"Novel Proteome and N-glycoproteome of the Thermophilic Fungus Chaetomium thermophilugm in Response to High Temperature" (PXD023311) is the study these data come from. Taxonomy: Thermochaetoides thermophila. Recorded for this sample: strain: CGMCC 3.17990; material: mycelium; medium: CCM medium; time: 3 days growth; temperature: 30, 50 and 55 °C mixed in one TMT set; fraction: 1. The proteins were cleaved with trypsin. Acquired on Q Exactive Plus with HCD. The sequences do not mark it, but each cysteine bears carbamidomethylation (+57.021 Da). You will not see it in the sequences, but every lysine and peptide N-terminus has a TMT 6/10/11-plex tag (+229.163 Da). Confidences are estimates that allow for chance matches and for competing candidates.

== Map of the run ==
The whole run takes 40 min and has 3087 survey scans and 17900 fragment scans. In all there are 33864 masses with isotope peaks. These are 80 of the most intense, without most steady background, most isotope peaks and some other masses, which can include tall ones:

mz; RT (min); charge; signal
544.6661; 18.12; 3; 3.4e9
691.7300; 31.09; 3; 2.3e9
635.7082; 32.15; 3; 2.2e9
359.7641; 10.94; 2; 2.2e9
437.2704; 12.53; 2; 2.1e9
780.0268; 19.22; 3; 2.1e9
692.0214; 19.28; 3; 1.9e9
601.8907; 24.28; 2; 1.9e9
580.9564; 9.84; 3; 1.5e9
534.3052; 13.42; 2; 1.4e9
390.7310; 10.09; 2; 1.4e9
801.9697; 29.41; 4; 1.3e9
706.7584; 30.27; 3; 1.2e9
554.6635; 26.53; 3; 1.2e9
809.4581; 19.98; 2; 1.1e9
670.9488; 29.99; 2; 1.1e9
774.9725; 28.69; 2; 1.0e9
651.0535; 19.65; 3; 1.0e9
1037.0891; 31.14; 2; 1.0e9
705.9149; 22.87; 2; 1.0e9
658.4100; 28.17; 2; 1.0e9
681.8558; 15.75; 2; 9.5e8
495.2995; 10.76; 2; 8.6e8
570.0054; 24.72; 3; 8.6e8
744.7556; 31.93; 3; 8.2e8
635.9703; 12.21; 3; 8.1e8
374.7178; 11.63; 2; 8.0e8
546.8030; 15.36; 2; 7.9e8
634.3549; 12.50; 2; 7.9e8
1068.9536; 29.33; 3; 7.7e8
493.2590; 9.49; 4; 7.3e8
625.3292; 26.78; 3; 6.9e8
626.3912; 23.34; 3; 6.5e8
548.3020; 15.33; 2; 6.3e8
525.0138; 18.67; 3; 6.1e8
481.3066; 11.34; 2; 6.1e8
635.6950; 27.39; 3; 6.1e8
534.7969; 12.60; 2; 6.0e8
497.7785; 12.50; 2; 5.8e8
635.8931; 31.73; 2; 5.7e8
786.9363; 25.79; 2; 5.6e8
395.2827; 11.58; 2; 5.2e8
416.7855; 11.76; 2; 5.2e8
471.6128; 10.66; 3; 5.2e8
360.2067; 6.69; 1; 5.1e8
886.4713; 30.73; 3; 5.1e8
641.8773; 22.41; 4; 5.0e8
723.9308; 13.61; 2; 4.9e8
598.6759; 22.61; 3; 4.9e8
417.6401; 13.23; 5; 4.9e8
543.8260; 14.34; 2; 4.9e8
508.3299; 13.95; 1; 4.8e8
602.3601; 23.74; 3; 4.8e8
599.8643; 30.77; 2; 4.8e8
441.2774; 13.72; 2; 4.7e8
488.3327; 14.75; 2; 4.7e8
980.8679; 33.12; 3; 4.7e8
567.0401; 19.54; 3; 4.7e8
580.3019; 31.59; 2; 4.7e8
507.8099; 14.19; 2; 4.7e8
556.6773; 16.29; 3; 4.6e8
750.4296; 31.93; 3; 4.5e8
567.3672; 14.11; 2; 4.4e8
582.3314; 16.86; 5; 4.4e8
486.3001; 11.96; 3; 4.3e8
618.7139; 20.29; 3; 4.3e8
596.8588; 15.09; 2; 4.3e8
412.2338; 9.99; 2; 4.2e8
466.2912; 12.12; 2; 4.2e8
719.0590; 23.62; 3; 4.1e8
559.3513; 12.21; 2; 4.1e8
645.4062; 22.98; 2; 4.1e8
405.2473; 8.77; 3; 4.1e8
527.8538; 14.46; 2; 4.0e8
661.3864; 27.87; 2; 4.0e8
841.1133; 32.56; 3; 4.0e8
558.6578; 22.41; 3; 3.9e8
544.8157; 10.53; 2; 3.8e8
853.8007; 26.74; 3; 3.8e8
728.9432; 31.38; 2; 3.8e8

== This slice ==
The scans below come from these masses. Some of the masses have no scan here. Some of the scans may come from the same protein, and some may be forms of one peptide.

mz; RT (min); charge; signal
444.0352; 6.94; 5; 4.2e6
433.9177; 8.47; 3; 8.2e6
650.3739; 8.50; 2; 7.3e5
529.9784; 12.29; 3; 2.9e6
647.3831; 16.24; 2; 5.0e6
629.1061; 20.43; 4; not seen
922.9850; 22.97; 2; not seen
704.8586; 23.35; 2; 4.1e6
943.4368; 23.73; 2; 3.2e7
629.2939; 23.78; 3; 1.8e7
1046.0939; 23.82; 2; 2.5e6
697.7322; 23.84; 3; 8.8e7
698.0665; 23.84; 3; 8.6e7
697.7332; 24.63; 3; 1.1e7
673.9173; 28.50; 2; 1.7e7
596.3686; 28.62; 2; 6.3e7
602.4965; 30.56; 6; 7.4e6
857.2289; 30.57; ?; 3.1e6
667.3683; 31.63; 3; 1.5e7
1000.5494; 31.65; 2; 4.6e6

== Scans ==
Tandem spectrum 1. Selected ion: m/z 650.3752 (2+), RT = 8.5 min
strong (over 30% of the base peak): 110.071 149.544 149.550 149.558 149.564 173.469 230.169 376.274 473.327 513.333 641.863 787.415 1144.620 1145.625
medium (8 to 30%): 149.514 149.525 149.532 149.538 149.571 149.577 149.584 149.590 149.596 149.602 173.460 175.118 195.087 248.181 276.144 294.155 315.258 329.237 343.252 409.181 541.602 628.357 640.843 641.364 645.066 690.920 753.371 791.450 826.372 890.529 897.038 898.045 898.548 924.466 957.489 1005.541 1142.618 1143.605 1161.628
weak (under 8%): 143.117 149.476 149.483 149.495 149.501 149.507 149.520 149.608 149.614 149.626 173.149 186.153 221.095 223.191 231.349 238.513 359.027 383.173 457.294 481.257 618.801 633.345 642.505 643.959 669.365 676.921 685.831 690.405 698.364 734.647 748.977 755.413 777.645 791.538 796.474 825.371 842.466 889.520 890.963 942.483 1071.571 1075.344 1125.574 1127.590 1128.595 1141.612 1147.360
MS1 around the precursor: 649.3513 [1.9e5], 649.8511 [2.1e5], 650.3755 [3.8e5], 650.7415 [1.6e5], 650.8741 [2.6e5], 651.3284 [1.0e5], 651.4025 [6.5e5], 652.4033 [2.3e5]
Proposed sequence: LNNTDHK - very likely, 95%
Peaks accounted for: whole tag at 230.169, y2 at 513.333, b5 at 787.415, imm(H) at 110.071, p-17^2 at 641.863, y1 at 376.274, p-18^2 at 641.364, b1 at 343.252, y6 at 957.489, b6 at 924.466, y3 at 628.357, a1 at 315.258, b2 at 457.294

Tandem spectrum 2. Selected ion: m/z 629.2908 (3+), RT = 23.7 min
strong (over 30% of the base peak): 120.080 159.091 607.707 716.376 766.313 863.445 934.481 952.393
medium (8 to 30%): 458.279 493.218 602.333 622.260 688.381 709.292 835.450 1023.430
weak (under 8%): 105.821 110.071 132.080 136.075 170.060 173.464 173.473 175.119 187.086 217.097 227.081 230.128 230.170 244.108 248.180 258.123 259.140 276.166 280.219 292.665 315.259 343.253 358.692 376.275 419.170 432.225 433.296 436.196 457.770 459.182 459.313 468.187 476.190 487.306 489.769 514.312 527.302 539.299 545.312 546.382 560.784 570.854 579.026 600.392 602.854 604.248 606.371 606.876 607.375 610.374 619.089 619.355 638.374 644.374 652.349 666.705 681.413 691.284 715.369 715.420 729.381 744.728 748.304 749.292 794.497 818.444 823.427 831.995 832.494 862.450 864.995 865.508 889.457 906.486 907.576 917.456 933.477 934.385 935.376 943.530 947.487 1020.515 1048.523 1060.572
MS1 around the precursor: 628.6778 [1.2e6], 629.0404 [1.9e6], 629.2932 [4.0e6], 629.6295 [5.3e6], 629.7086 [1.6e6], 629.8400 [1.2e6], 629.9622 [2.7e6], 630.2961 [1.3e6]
Proposed sequence: LDSGNFAWGSEGCTR - near certain, 99%
Peaks accounted for: b5 at 716.376, y7 at 766.313, y8 at 952.393, imm(F) at 120.080, imm(W) at 159.091, b7 at 934.481, b6 at 863.445, y4 at 493.218, y6 at 709.292, a6 at 835.450, b4 at 602.333, y5 at 622.260, y9 at 1023.430, a5 at 688.381, b2 at 458.279, a7 at 906.486, whole tag at 230.170, b3 at 545.312, y1 at 175.119, y7-18 at 748.304, b1 at 343.253, y7-17 at 749.292, y8-18 at 934.385, b7-17 at 917.456, y8-17^2 at 468.187, y3 at 436.196, y5-18 at 604.248, internal AW at 258.123, y2 at 276.166, y2-17 at 259.140, internal AW-28 at 230.128, y4-17 at 476.190, b3-18 at 527.302, a1 at 315.259, y3-17 at 419.170, y6-18 at 691.284, internal WG at 244.108

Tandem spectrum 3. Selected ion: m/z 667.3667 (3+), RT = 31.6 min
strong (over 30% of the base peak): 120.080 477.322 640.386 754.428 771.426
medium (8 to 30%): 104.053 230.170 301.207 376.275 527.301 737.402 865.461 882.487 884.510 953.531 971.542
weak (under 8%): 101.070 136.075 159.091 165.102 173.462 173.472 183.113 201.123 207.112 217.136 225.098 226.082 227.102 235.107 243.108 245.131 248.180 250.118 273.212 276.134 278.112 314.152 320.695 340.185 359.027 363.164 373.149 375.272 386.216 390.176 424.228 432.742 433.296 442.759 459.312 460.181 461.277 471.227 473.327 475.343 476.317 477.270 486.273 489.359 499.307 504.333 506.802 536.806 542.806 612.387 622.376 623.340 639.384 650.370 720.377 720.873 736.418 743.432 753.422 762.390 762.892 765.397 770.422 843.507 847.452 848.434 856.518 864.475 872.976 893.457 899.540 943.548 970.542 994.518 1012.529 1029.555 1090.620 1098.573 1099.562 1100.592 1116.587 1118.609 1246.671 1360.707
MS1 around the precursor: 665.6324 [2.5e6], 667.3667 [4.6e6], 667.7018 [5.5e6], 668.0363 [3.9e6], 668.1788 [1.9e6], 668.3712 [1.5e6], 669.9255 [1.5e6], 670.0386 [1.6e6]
Proposed sequence: APEIMLSFQNYTK - near certain, 99%
Peaks accounted for: b4 at 640.386, b5 at 771.426, y2 at 477.322, y4 at 754.428, imm(F) at 120.080, y1 at 376.275, b6 at 884.510, b7-18 at 953.531, b7 at 971.542, b3 at 527.301, y5-17 at 865.461, y5 at 882.487, imm(M) at 104.053, whole tag at 230.170, b1 at 301.207, y10^2 at 737.402, internal SF-28 at 207.112, internal FQ at 276.134, y7 at 1116.587, b8-18 at 1100.592, imm(Y) at 136.075, y7-17 at 1099.562, a4 at 612.387, y6 at 1029.555, internal SF at 235.107, b8 at 1118.609, a5 at 743.432, y5-18^2 at 432.742, internal QN at 243.108, y5-18 at 864.475, a6 at 856.518, b4-18 at 622.376, a7 at 943.548, b5-18 at 753.422, y3^2 at 320.695, internal NY-28 at 250.118, internal SFQ at 363.164, b9 at 1246.671, internal LS at 201.123, internal LS-18 at 183.113, y4-18 at 736.418, a1 at 273.212, y6-17 at 1012.529, internal PEI at 340.185, internal IM at 245.131, internal FQN at 390.176, a8 at 1090.620, y2-18 at 459.312, a3 at 499.307, internal IM-28 at 217.136, b10 at 1360.707, internal NY at 278.112, imm(Q) at 101.070, internal PE at 227.102, internal PEIM at 471.227, y7-18 at 1098.573

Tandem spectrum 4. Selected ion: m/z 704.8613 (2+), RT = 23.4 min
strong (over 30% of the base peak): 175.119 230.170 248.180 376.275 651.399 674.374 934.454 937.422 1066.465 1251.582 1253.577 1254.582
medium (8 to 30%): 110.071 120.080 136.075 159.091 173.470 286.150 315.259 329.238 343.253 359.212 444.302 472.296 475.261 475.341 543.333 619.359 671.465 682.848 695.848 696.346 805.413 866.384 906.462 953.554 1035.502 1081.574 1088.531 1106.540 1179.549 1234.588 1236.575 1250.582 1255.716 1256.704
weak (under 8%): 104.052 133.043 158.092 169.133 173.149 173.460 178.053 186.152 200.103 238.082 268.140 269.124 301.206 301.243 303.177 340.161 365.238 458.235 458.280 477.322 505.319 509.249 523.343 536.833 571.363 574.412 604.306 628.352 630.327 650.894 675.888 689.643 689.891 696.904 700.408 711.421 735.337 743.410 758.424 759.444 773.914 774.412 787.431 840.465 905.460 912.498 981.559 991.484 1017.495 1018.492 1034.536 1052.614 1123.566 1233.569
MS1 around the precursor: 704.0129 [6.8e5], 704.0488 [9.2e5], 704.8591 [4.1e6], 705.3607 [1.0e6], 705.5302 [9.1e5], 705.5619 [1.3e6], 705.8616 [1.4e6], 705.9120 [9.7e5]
Proposed sequence: LEAMMETAQR - near certain, 99%
Peaks accounted for: whole tag at 230.170, y1 at 175.119, y9 at 1066.465, b6 at 934.454, y8 at 937.422, b4 at 674.374, b2 at 472.296, b1 at 343.253, y4 at 475.261, b5 at 805.413, b7 at 1035.502, b3 at 543.333, a1 at 315.259, b9 at 1234.588, b8 at 1106.540, y2-17 at 286.150, y7 at 866.384, p-17^2 at 696.346, p-18^2 at 695.848, b8-18 at 1088.531, a6 at 906.462, a2 at 444.302, y6 at 735.337, y1-17 at 158.092, imm(M) at 104.052, y2 at 303.177, b7-18+i at 1018.492, b7-18 at 1017.495, y5 at 604.306, y4-17 at 458.235

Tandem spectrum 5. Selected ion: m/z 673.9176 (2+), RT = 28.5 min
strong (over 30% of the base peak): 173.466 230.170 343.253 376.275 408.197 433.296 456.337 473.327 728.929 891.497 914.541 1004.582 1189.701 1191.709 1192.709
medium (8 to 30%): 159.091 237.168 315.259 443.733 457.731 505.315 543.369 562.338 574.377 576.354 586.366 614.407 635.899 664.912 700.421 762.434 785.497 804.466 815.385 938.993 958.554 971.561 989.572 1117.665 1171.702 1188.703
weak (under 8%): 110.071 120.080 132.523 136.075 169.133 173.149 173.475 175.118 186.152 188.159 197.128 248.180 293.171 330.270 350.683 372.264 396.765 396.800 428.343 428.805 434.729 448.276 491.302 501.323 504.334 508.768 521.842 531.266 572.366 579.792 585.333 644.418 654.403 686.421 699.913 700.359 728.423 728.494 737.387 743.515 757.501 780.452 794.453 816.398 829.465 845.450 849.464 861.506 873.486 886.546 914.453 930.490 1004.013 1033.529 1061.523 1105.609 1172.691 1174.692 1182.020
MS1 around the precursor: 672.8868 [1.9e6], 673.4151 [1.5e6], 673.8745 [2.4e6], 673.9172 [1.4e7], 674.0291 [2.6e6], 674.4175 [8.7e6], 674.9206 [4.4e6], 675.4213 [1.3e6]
Proposed sequence: ILSIEDAK - toss-up, 40% / something else - toss-up, 60%
Peaks accounted for: whole tag at 230.170, y7 at 1004.582, y6 at 891.497, b1 at 343.253, b2 at 456.337, y1 at 376.275, a1 at 315.259, y3 at 562.338, b5 at 785.497, p-18^2 at 664.912, b3 at 543.369, y5 at 804.466, b7 at 971.561, a2 at 428.343, a5 at 757.501, y6-18 at 873.486

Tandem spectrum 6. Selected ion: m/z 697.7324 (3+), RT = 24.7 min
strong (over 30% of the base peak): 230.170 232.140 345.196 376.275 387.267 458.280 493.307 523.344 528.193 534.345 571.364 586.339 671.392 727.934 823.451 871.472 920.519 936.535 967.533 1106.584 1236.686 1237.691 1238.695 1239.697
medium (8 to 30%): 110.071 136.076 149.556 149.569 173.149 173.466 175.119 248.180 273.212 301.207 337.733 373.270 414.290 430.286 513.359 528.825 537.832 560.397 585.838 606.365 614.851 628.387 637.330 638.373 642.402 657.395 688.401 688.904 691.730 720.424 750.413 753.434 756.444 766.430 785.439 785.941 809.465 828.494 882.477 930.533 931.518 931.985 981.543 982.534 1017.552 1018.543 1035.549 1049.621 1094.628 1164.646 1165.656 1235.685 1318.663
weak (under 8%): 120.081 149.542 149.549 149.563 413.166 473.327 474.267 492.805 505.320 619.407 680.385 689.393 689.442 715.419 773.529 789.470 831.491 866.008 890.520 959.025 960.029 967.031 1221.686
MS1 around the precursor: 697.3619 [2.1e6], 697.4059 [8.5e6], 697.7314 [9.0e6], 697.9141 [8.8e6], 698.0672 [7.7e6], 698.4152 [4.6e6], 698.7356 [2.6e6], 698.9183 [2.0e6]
Proposed sequence: SKVPDAN[+0.9840]GILYLEGR - near certain, 99%
Peaks accounted for: b5^2 at 493.307, b7^2 at 586.339, y8 at 920.519, whole tag at 230.170, y10 at 1106.584, b10^2 at 727.934, b3^2 at 387.267, b9^2 at 671.392, y2 at 232.140, b8^2 at 614.851, y12 at 1318.663, b11^2 at 809.465, y9 at 1035.549, p-18^3 at 691.730, y6 at 750.413, b6^2 at 528.825, y5 at 637.330, y1 at 175.119, b2^2 at 337.733, b13^2 at 930.533, imm(Y) at 136.076, b3 at 773.529, b12^2 at 866.008, y4 at 474.267

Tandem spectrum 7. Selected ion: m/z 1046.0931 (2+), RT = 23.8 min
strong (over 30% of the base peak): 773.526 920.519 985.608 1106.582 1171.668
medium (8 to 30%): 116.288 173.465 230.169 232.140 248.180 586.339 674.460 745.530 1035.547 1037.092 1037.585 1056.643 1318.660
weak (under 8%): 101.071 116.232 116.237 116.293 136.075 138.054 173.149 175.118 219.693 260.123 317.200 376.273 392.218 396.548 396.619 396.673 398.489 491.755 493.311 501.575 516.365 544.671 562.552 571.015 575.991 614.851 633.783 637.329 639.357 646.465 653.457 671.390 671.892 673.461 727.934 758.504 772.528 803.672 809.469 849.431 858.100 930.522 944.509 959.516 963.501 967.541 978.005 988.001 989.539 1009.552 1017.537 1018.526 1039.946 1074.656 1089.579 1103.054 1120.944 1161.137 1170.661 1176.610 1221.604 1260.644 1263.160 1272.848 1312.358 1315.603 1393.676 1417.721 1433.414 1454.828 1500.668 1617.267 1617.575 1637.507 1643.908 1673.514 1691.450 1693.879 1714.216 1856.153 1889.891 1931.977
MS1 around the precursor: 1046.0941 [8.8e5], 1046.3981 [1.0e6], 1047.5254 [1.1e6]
Same neutral mass as scan 6, at another charge. The peaks in common include scan 6's b13^2, y1, y2, y5, y8, y9, y10 and y12.
Proposed sequence: SKVPDAN[+0.9840]GILYLEGR - near certain, 99%
Peaks accounted for: y8 at 920.519, b7 at 1171.668, y10 at 1106.582, b5 at 985.608, b3 at 773.526, b2 at 674.460, whole tag at 230.169, y12 at 1318.660, p-17^2 at 1037.585, y2 at 232.140, a3 at 745.530, p-18^2 at 1037.092, b6 at 1056.643, b7^2 at 586.339, y9 at 1035.547, y1 at 175.118, b10^2 at 727.934, b11^2 at 809.469, y13 at 1417.721, a2 at 646.465, y9-18 at 1017.537, b13^2 at 930.522, b9^2+i at 671.892, y5 at 637.329, b8^2 at 614.851, y9-17 at 1018.526, b9^2 at 671.390, imm(Y) at 136.075, y11 at 1221.604, b1 at 317.200

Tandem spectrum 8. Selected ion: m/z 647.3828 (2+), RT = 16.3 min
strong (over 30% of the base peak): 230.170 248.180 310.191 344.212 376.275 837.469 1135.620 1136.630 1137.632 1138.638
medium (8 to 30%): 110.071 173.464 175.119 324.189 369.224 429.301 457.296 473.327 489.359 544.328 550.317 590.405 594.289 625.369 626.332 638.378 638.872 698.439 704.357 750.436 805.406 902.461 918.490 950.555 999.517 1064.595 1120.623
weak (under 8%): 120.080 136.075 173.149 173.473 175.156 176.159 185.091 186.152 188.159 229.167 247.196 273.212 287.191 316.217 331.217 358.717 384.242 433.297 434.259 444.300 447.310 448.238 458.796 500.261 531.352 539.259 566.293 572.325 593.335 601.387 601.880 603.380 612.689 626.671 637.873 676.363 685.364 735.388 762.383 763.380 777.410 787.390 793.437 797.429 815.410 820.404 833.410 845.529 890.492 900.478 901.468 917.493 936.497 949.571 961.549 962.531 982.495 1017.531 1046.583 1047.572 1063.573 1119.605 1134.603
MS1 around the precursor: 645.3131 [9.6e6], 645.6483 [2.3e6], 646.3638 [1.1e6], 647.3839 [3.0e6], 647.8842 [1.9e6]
Proposed sequence: NLSCTIK - near certain, 99%
Peaks accounted for: whole tag at 230.170, y1 at 376.275, y5 at 837.469, b1 at 344.212, y6 at 950.555, p-17^2 at 638.872, b2 at 457.296, b5 at 805.406, b6 at 918.490, y4 at 750.436, b3 at 544.328, y3 at 590.405, y2 at 489.359, p-18^2 at 638.378, a2 at 429.301, b4 at 704.357, a1 at 316.217, a6 at 890.492, a5 at 777.410, b5-18 at 787.390, a4 at 676.363, b6-18 at 900.478, b6-17 at 901.468
Another precursor seems to contribute: GFCPAGPK, 2+, precursor 646.36. Ions: b2 at 434.259, y2 at 473.327, b3 at 594.289, y4 at 601.387, y5 at 698.439, b5 at 762.383

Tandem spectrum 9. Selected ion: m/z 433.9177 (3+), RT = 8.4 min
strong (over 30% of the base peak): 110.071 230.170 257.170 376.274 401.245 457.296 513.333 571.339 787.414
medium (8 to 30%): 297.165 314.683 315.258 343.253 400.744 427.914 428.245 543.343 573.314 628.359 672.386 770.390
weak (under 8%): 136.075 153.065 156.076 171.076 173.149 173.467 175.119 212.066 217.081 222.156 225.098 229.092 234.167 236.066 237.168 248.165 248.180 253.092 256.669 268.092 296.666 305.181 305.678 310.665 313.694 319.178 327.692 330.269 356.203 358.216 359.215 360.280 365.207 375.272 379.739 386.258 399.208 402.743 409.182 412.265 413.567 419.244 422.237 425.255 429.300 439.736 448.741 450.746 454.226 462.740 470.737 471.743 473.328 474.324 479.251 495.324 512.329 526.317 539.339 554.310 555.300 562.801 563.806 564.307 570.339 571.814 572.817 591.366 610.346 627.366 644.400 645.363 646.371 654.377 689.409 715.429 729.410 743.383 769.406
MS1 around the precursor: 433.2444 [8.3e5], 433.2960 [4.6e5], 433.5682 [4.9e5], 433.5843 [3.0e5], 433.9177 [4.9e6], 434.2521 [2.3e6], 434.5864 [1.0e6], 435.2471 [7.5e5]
The same neutral mass as scan 1, at another charge and at about the same time. Shared peaks include scan 1's b1, b2, b5, y1, y2 and y3.
Proposed sequence: LNNTDHK - near certain, 99%
Peaks accounted for: y1 at 376.274, y2 at 513.333, b5 at 787.414, y2^2 at 257.170, imm(H) at 110.071, whole tag at 230.170, b2 at 457.296, b3 at 571.339, b1 at 343.253, y3 at 628.359, p-17^3 at 428.245, p-18^3 at 427.914, a3 at 543.343, b5-17 at 770.390, b4 at 672.386, y3^2 at 314.683, a1 at 315.258, y3-18^2 at 305.678, y4^2 at 365.207, b4-18 at 654.377, b6^2 at 462.740, y4-18^2 at 356.203, y6-17^2 at 470.737, a2 at 429.300, b5-18 at 769.406, y4 at 729.410, internal DH-28 at 225.098, y6^2 at 479.251, internal DH at 253.092, y3-18 at 610.346, y2-18 at 495.324, b3-17 at 554.310, internal NN at 229.092, internal TD at 217.081, b6-17^2 at 454.226

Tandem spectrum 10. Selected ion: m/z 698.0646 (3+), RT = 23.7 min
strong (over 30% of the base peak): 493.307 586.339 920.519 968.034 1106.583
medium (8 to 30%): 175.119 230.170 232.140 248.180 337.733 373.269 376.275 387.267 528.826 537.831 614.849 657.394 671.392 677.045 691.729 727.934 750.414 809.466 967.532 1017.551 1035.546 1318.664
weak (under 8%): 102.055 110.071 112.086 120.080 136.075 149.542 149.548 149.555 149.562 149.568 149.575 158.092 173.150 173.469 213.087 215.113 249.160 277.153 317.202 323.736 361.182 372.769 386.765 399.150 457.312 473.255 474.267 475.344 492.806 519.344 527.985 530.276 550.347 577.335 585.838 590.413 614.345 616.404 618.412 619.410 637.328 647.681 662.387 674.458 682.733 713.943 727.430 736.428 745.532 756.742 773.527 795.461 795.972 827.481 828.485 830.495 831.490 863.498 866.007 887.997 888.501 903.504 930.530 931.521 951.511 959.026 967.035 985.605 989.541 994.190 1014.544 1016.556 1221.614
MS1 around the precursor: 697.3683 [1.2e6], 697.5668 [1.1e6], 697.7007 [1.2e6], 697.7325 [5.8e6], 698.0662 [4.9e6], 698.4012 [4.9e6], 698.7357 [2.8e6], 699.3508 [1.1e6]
Proposed sequence: SKVPDAN[+0.9840]GILYLEGR selected as M+1 - very likely, 90%
Peaks accounted for: b7^2 at 586.339, y8 at 920.519, b5^2 at 493.307, y10 at 1106.583, b10^2 at 727.934, b3^2 at 387.267, y2 at 232.140, b9^2 at 671.392, y12 at 1318.664, b11^2 at 809.466, whole tag at 230.170, b8^2 at 614.849, y9 at 1035.546, b2^2 at 337.733, y6 at 750.414, p-18^3 at 691.729, b6^2 at 528.826, y1 at 175.119, y5 at 637.328, b3 at 773.527, b13^2 at 930.530, imm(Y) at 136.075, b12^2 at 866.007, b2 at 674.458, y4 at 474.267, y1-17 at 158.092, y2-17 at 215.113, a3 at 745.532, y14^2+i at 888.501, b1 at 317.202, y3 at 361.182, b5 at 985.605, internal LY at 277.153, internal PD at 213.087, y7 at 863.498, internal LY-28 at 249.160, y11 at 1221.614, b7-18^2 at 577.335, b9-18^2 at 662.387, imm(E) at 102.055, y14^2 at 887.997, internal PDAN[+0.9840] at 399.150, imm(R-17) at 112.086

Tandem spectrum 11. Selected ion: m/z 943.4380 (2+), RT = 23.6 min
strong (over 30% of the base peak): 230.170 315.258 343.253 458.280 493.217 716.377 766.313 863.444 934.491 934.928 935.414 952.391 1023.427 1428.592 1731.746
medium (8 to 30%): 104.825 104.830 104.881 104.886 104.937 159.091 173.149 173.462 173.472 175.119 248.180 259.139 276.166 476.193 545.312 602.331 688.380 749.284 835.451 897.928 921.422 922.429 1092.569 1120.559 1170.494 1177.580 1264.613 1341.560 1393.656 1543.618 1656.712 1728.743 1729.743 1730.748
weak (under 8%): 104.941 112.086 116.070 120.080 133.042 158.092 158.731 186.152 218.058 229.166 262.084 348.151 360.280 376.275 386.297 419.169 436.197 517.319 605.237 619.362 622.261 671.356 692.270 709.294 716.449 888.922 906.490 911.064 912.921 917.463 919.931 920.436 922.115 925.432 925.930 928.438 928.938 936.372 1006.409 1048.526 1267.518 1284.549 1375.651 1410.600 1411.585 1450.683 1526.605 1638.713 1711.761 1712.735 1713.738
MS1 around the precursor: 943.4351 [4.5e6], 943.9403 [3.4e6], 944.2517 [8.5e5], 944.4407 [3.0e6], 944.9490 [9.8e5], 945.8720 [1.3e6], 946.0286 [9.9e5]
Same neutral mass as scan 2, in a different charge state and at about the same time. Shared peaks include that scan's y2, y3, y4, y5, y6, y7, y8 and y9.
Proposed sequence: LDSGNFAWGSEGCTR - near certain, 99%
Peaks accounted for: b2 at 458.280, whole tag at 230.170, y13 at 1428.592, p-17^2 at 934.928, y4 at 493.217, b6 at 863.444, b5 at 716.377, b1 at 343.253, y7 at 766.313, a1 at 315.258, y9 at 1023.427, y8 at 952.391, y14 at 1543.618, y1 at 175.119, b8 at 1120.559, a6 at 835.451, b3 at 545.312, y12 at 1341.560, b9 at 1177.580, b11 at 1393.656, y10 at 1170.494, y2-17 at 259.139, a8 at 1092.569, b4 at 602.331, imm(W) at 159.091, b10 at 1264.613, y7-17 at 749.284, y4-17 at 476.193, a5 at 688.380, y2 at 276.166, y3-17 at 419.169, y11 at 1284.549, y6 at 709.294, y11-17 at 1267.518, imm(R-17) at 112.086, y14-17 at 1526.605, y1-17 at 158.092, y5 at 622.261, b12 at 1450.683, y5-17 at 605.237, a3 at 517.319, b14 at 1711.761, imm(C(cam)) at 133.042, y6-17 at 692.270, b7-17 at 917.463, imm(F) at 120.080, y3 at 436.197, internal CT at 262.084, y9-17 at 1006.409, b11-18 at 1375.651, internal GC at 218.058

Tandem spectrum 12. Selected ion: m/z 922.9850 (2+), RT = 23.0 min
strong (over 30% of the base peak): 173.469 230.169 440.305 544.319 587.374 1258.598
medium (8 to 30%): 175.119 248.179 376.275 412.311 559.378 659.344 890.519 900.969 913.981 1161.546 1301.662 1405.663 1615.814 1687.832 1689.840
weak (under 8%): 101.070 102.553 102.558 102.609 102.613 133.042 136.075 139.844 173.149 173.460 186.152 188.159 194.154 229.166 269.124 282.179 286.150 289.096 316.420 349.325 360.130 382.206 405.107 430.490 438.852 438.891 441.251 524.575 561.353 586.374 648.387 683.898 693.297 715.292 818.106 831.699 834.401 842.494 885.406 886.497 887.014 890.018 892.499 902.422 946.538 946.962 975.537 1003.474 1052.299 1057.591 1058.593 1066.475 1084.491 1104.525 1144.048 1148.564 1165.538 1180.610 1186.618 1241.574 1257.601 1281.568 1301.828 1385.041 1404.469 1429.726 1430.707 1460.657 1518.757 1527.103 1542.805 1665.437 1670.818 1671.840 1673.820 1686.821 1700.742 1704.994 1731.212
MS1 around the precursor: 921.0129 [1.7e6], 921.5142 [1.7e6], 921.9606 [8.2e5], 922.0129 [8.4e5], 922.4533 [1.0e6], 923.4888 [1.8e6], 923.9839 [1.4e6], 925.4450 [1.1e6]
Proposed sequence: PLFPGTTNEDQLQR - near certain, 99%
Peaks accounted for: y11 at 1258.598, b3 at 587.374, whole tag at 230.169, b2 at 440.305, y4 at 544.319, a3 at 559.378, a2 at 412.311, y12 at 1405.663, y1 at 175.119, b10 at 1301.662, p-18^2 at 913.981, y10 at 1161.546, y5 at 659.344, y13 at 1518.757, y11-17 at 1241.574, b6 at 842.494, b11 at 1429.726, imm(Q) at 101.070, y9 at 1104.525, y2-17 at 286.150, b8+i at 1058.593, b8 at 1057.591, y8 at 1003.474, b9 at 1186.618, y7-17 at 885.406, b12 at 1542.805, y7 at 902.422

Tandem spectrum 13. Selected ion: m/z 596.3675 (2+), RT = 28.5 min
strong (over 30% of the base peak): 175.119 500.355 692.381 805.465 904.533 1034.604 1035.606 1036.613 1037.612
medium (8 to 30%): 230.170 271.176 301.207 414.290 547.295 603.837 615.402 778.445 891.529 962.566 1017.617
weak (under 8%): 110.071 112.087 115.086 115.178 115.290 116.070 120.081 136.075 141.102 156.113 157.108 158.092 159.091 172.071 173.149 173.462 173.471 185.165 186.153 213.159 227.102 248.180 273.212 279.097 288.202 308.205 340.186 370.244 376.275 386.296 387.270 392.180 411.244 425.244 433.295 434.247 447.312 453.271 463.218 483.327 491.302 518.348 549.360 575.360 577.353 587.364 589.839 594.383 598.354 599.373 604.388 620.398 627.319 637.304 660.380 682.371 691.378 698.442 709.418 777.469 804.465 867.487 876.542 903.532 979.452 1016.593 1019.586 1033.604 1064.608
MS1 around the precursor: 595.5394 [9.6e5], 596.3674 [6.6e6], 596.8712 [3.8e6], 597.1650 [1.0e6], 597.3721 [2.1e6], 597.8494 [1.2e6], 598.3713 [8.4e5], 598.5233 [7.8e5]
Proposed sequence: AIYDIVLR - near certain, 99%
Peaks accounted for: b4 at 692.381, y4 at 500.355, b5 at 805.465, y1 at 175.119, b6 at 904.533, whole tag at 230.170, y7 at 891.529, b1 at 301.207, y6 at 778.445, b2 at 414.290, y2-17 at 271.176, b7 at 1017.617, a1 at 273.212, b3 at 577.353, y1-17 at 158.092, a2 at 386.296, y2 at 288.202, internal IYD at 392.180, p-18^2 at 587.364, y3 at 387.270, internal IV at 213.159, internal IV-28 at 185.165, y3-17 at 370.244, a6 at 876.542, imm(R-17) at 112.087, imm(Y) at 136.075, y5-17 at 598.354, a5 at 777.469, y4-17 at 483.327, internal YD at 279.097, a3 at 549.360, y1-18 at 157.108
Another precursor seems to contribute: AGHTIGTPELLFSTIPAAK, 4+, precursor 596.35. Ions: y1 at 376.275, y2 at 447.312, y3 at 518.348, y4 at 615.402, b5 at 709.418, b7 at 867.487

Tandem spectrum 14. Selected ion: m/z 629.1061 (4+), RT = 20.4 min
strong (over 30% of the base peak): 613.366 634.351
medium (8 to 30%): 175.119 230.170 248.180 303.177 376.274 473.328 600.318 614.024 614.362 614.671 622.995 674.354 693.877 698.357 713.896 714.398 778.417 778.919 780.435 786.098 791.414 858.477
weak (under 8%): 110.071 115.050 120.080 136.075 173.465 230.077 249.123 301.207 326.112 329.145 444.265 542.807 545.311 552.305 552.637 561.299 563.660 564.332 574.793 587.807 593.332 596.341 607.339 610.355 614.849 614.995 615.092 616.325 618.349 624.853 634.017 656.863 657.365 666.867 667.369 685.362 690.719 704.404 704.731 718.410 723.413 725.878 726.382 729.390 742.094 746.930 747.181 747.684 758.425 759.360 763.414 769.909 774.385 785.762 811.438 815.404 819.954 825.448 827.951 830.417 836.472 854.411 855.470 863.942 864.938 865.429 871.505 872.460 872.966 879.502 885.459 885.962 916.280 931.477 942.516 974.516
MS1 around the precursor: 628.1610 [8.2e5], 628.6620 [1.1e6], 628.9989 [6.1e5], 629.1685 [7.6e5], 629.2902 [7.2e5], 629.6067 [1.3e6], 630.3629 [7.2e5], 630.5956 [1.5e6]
Proposed sequence: VDTELAIRPGPGPRPDPILDR - near certain, 98%
Peaks accounted for: b16^3 at 634.351, y5 at 613.366, y1 at 175.119, y17^3+i at 614.362, b20^3 at 780.435, y13^2 at 693.877, b4 at 674.354, whole tag at 230.170, y17^3 at 614.024, b6 at 858.477, b14^3 at 563.660, b8^2 at 564.332, y19^3 at 690.719, b2 at 444.265, y7 at 825.448, b14-17^2 at 836.472, b12^2 at 718.410, y13-17^2 at 685.362, b19^3 at 742.094, y15-17^2 at 819.954, b18^3 at 704.404, y14-17^2 at 763.414, p-17^4 at 624.853, b3 at 545.311, y5-17 at 596.341, y16-17^2 at 855.470, b13-17^2 at 758.425, b16-17^2 at 942.516

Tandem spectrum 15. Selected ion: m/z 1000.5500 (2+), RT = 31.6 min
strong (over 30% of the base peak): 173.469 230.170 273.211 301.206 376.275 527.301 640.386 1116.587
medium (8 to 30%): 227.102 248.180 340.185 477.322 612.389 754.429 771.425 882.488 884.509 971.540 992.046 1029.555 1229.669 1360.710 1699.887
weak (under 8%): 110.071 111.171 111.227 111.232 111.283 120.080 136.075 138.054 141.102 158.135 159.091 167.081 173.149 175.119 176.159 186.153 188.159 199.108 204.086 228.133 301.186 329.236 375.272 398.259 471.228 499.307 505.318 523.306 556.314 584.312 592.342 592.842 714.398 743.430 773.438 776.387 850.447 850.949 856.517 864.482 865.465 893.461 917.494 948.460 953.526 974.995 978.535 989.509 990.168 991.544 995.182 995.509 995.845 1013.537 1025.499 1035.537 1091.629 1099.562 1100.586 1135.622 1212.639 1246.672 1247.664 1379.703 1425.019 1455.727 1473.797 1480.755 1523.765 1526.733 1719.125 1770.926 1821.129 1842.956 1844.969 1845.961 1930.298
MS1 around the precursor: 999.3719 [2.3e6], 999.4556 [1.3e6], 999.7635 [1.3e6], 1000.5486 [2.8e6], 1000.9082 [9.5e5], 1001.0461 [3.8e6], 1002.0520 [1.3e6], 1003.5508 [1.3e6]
Same neutral mass as scan 3, in a different charge state and at about the same time. Shared peaks include scan 3's b9, b10, y1, y2, y4, y5, y6 and y7.
Proposed sequence: APEIMLSFQNYTK - near certain, 99%
Peaks accounted for: whole tag at 230.170, b1 at 301.206, a1 at 273.211, b4 at 640.386, y7 at 1116.587, y1 at 376.275, b3 at 527.301, b10 at 1360.710, y4 at 754.429, y2 at 477.322, b5 at 771.425, b6 at 884.509, y8 at 1229.669, y12 at 1699.887, y6 at 1029.555, y5 at 882.488, b7 at 971.540, internal PE at 227.102, internal PEI at 340.185, p-18^2+i at 992.046, a4 at 612.389, y10 at 1473.797, a3 at 499.307, internal PEIM at 471.228, p-18^2 at 991.544, imm(Y) at 136.075, y5-17 at 865.465, b7-18 at 953.526, b9 at 1246.672, a5 at 743.430, y12^2+i at 850.949, imm(F) at 120.080, internal PEIML at 584.312, a6 at 856.517, b11 at 1523.765, b2 at 398.259, y12^2 at 850.447, y8-17 at 1212.639, y7-17 at 1099.562, y5-18 at 864.482, internal PE-28 at 199.108

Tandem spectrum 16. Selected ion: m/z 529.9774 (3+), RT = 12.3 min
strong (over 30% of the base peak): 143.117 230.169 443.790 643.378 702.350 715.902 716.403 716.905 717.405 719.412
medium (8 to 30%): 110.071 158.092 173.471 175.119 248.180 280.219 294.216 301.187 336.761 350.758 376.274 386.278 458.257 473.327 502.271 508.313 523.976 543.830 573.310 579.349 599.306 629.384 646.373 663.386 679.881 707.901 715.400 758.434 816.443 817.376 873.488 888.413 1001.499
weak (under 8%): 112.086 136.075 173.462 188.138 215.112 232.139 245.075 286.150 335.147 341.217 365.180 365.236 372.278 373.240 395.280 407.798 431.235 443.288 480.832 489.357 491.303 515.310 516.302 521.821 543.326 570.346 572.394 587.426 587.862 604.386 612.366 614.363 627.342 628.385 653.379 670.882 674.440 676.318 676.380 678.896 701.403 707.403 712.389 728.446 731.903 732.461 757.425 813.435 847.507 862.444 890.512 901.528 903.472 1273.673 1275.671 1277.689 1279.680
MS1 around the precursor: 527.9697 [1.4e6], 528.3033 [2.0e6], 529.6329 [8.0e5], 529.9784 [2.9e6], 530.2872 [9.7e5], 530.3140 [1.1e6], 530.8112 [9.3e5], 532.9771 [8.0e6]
Proposed sequence: KLADEAAQAGR - near certain, 99%
Peaks accounted for: b4^2 at 443.790, y7 at 702.350, whole tag at 230.169, b8^2 at 643.378, b7^2 at 579.349, b6^2 at 543.830, y1 at 175.119, y8 at 817.376, b5^2 at 508.313, y9 at 888.413, y10 at 1001.499, y6 at 573.310, b2^2 at 350.758, b3^2 at 386.278, y1-17 at 158.092, b1^2 at 294.216, p-18^3 at 523.976, y5 at 502.271, b10^2+i at 707.901, b10^2 at 707.403, imm(R-17) at 112.086, y2-17 at 215.112, b9^2 at 678.896, b1 at 587.426, y4 at 431.235, b7-18^2 at 570.346, y3-17 at 286.150, y2 at 232.139

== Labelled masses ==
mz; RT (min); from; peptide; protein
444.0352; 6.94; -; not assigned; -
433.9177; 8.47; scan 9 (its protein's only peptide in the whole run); LNNTDHK; Reductase-like protein (G0S725) (rests on one peptide)
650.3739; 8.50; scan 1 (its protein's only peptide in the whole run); LNNTDHK; Reductase-like protein (G0S725) (rests on one peptide)
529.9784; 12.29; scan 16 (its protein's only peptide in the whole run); KLADEAAQAGR; GTPase activator-like protein (G0SFF5) (rests on one peptide)
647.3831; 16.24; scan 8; NLSCTIK; Xaa-Pro aminopeptidase (G0S3I4)
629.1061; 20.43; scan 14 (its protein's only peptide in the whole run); VDTELAIRPGPGPRPDPILDR; C2H2-type domain-containing protein (G0SBD8) (rests on one peptide)
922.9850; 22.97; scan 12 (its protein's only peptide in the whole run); PLFPGTTNEDQLQR; Negative regulator of the PHO system (G0S6A2) (rests on one peptide)
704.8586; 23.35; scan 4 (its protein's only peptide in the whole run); LEAMMETAQR; Uncharacterized protein (G0SBQ2) (rests on one peptide)
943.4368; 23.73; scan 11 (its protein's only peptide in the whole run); LDSGNFAWGSEGCTR; 40S ribosomal protein S8 (G0RY45) (rests on one peptide)
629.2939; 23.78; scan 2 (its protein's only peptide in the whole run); LDSGNFAWGSEGCTR; 40S ribosomal protein S8 (G0RY45) (rests on one peptide)
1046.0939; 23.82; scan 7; SKVPDAN[+0.9840]GILYLEGR; Xaa-Pro aminopeptidase (G0S3I4)
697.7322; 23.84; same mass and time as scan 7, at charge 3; SKVPDAN[+0.9840]GILYLEGR; Xaa-Pro aminopeptidase (G0S3I4)
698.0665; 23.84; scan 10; SKVPDAN[+0.9840]GILYLEGR selected as M+1; Xaa-Pro aminopeptidase (G0S3I4)
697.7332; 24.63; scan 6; SKVPDAN[+0.9840]GILYLEGR; Xaa-Pro aminopeptidase (G0S3I4)
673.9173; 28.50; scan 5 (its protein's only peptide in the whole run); ILSIEDAK (only a guess); Uncharacterized protein (G0RXZ7), if the peptide is right (rests on one peptide)
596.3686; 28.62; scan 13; AIYDIVLR; Xaa-Pro aminopeptidase (G0S3I4)
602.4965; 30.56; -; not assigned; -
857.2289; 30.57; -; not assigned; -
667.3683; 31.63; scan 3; APEIMLSFQNYTK; Mitogen-activated protein kinase (G0SEI6)
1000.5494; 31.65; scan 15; APEIMLSFQNYTK; Mitogen-activated protein kinase (G0SEI6)

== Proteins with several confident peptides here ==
- Scans 6, 7, 8, 10 and 13: 3 peptides of Xaa-Pro aminopeptidase (CTHT_0021370, G0S3I4, Chaetomium thermophilum). These scans cover residues 28-42, 290-297 and 448-454 of its 466 residues.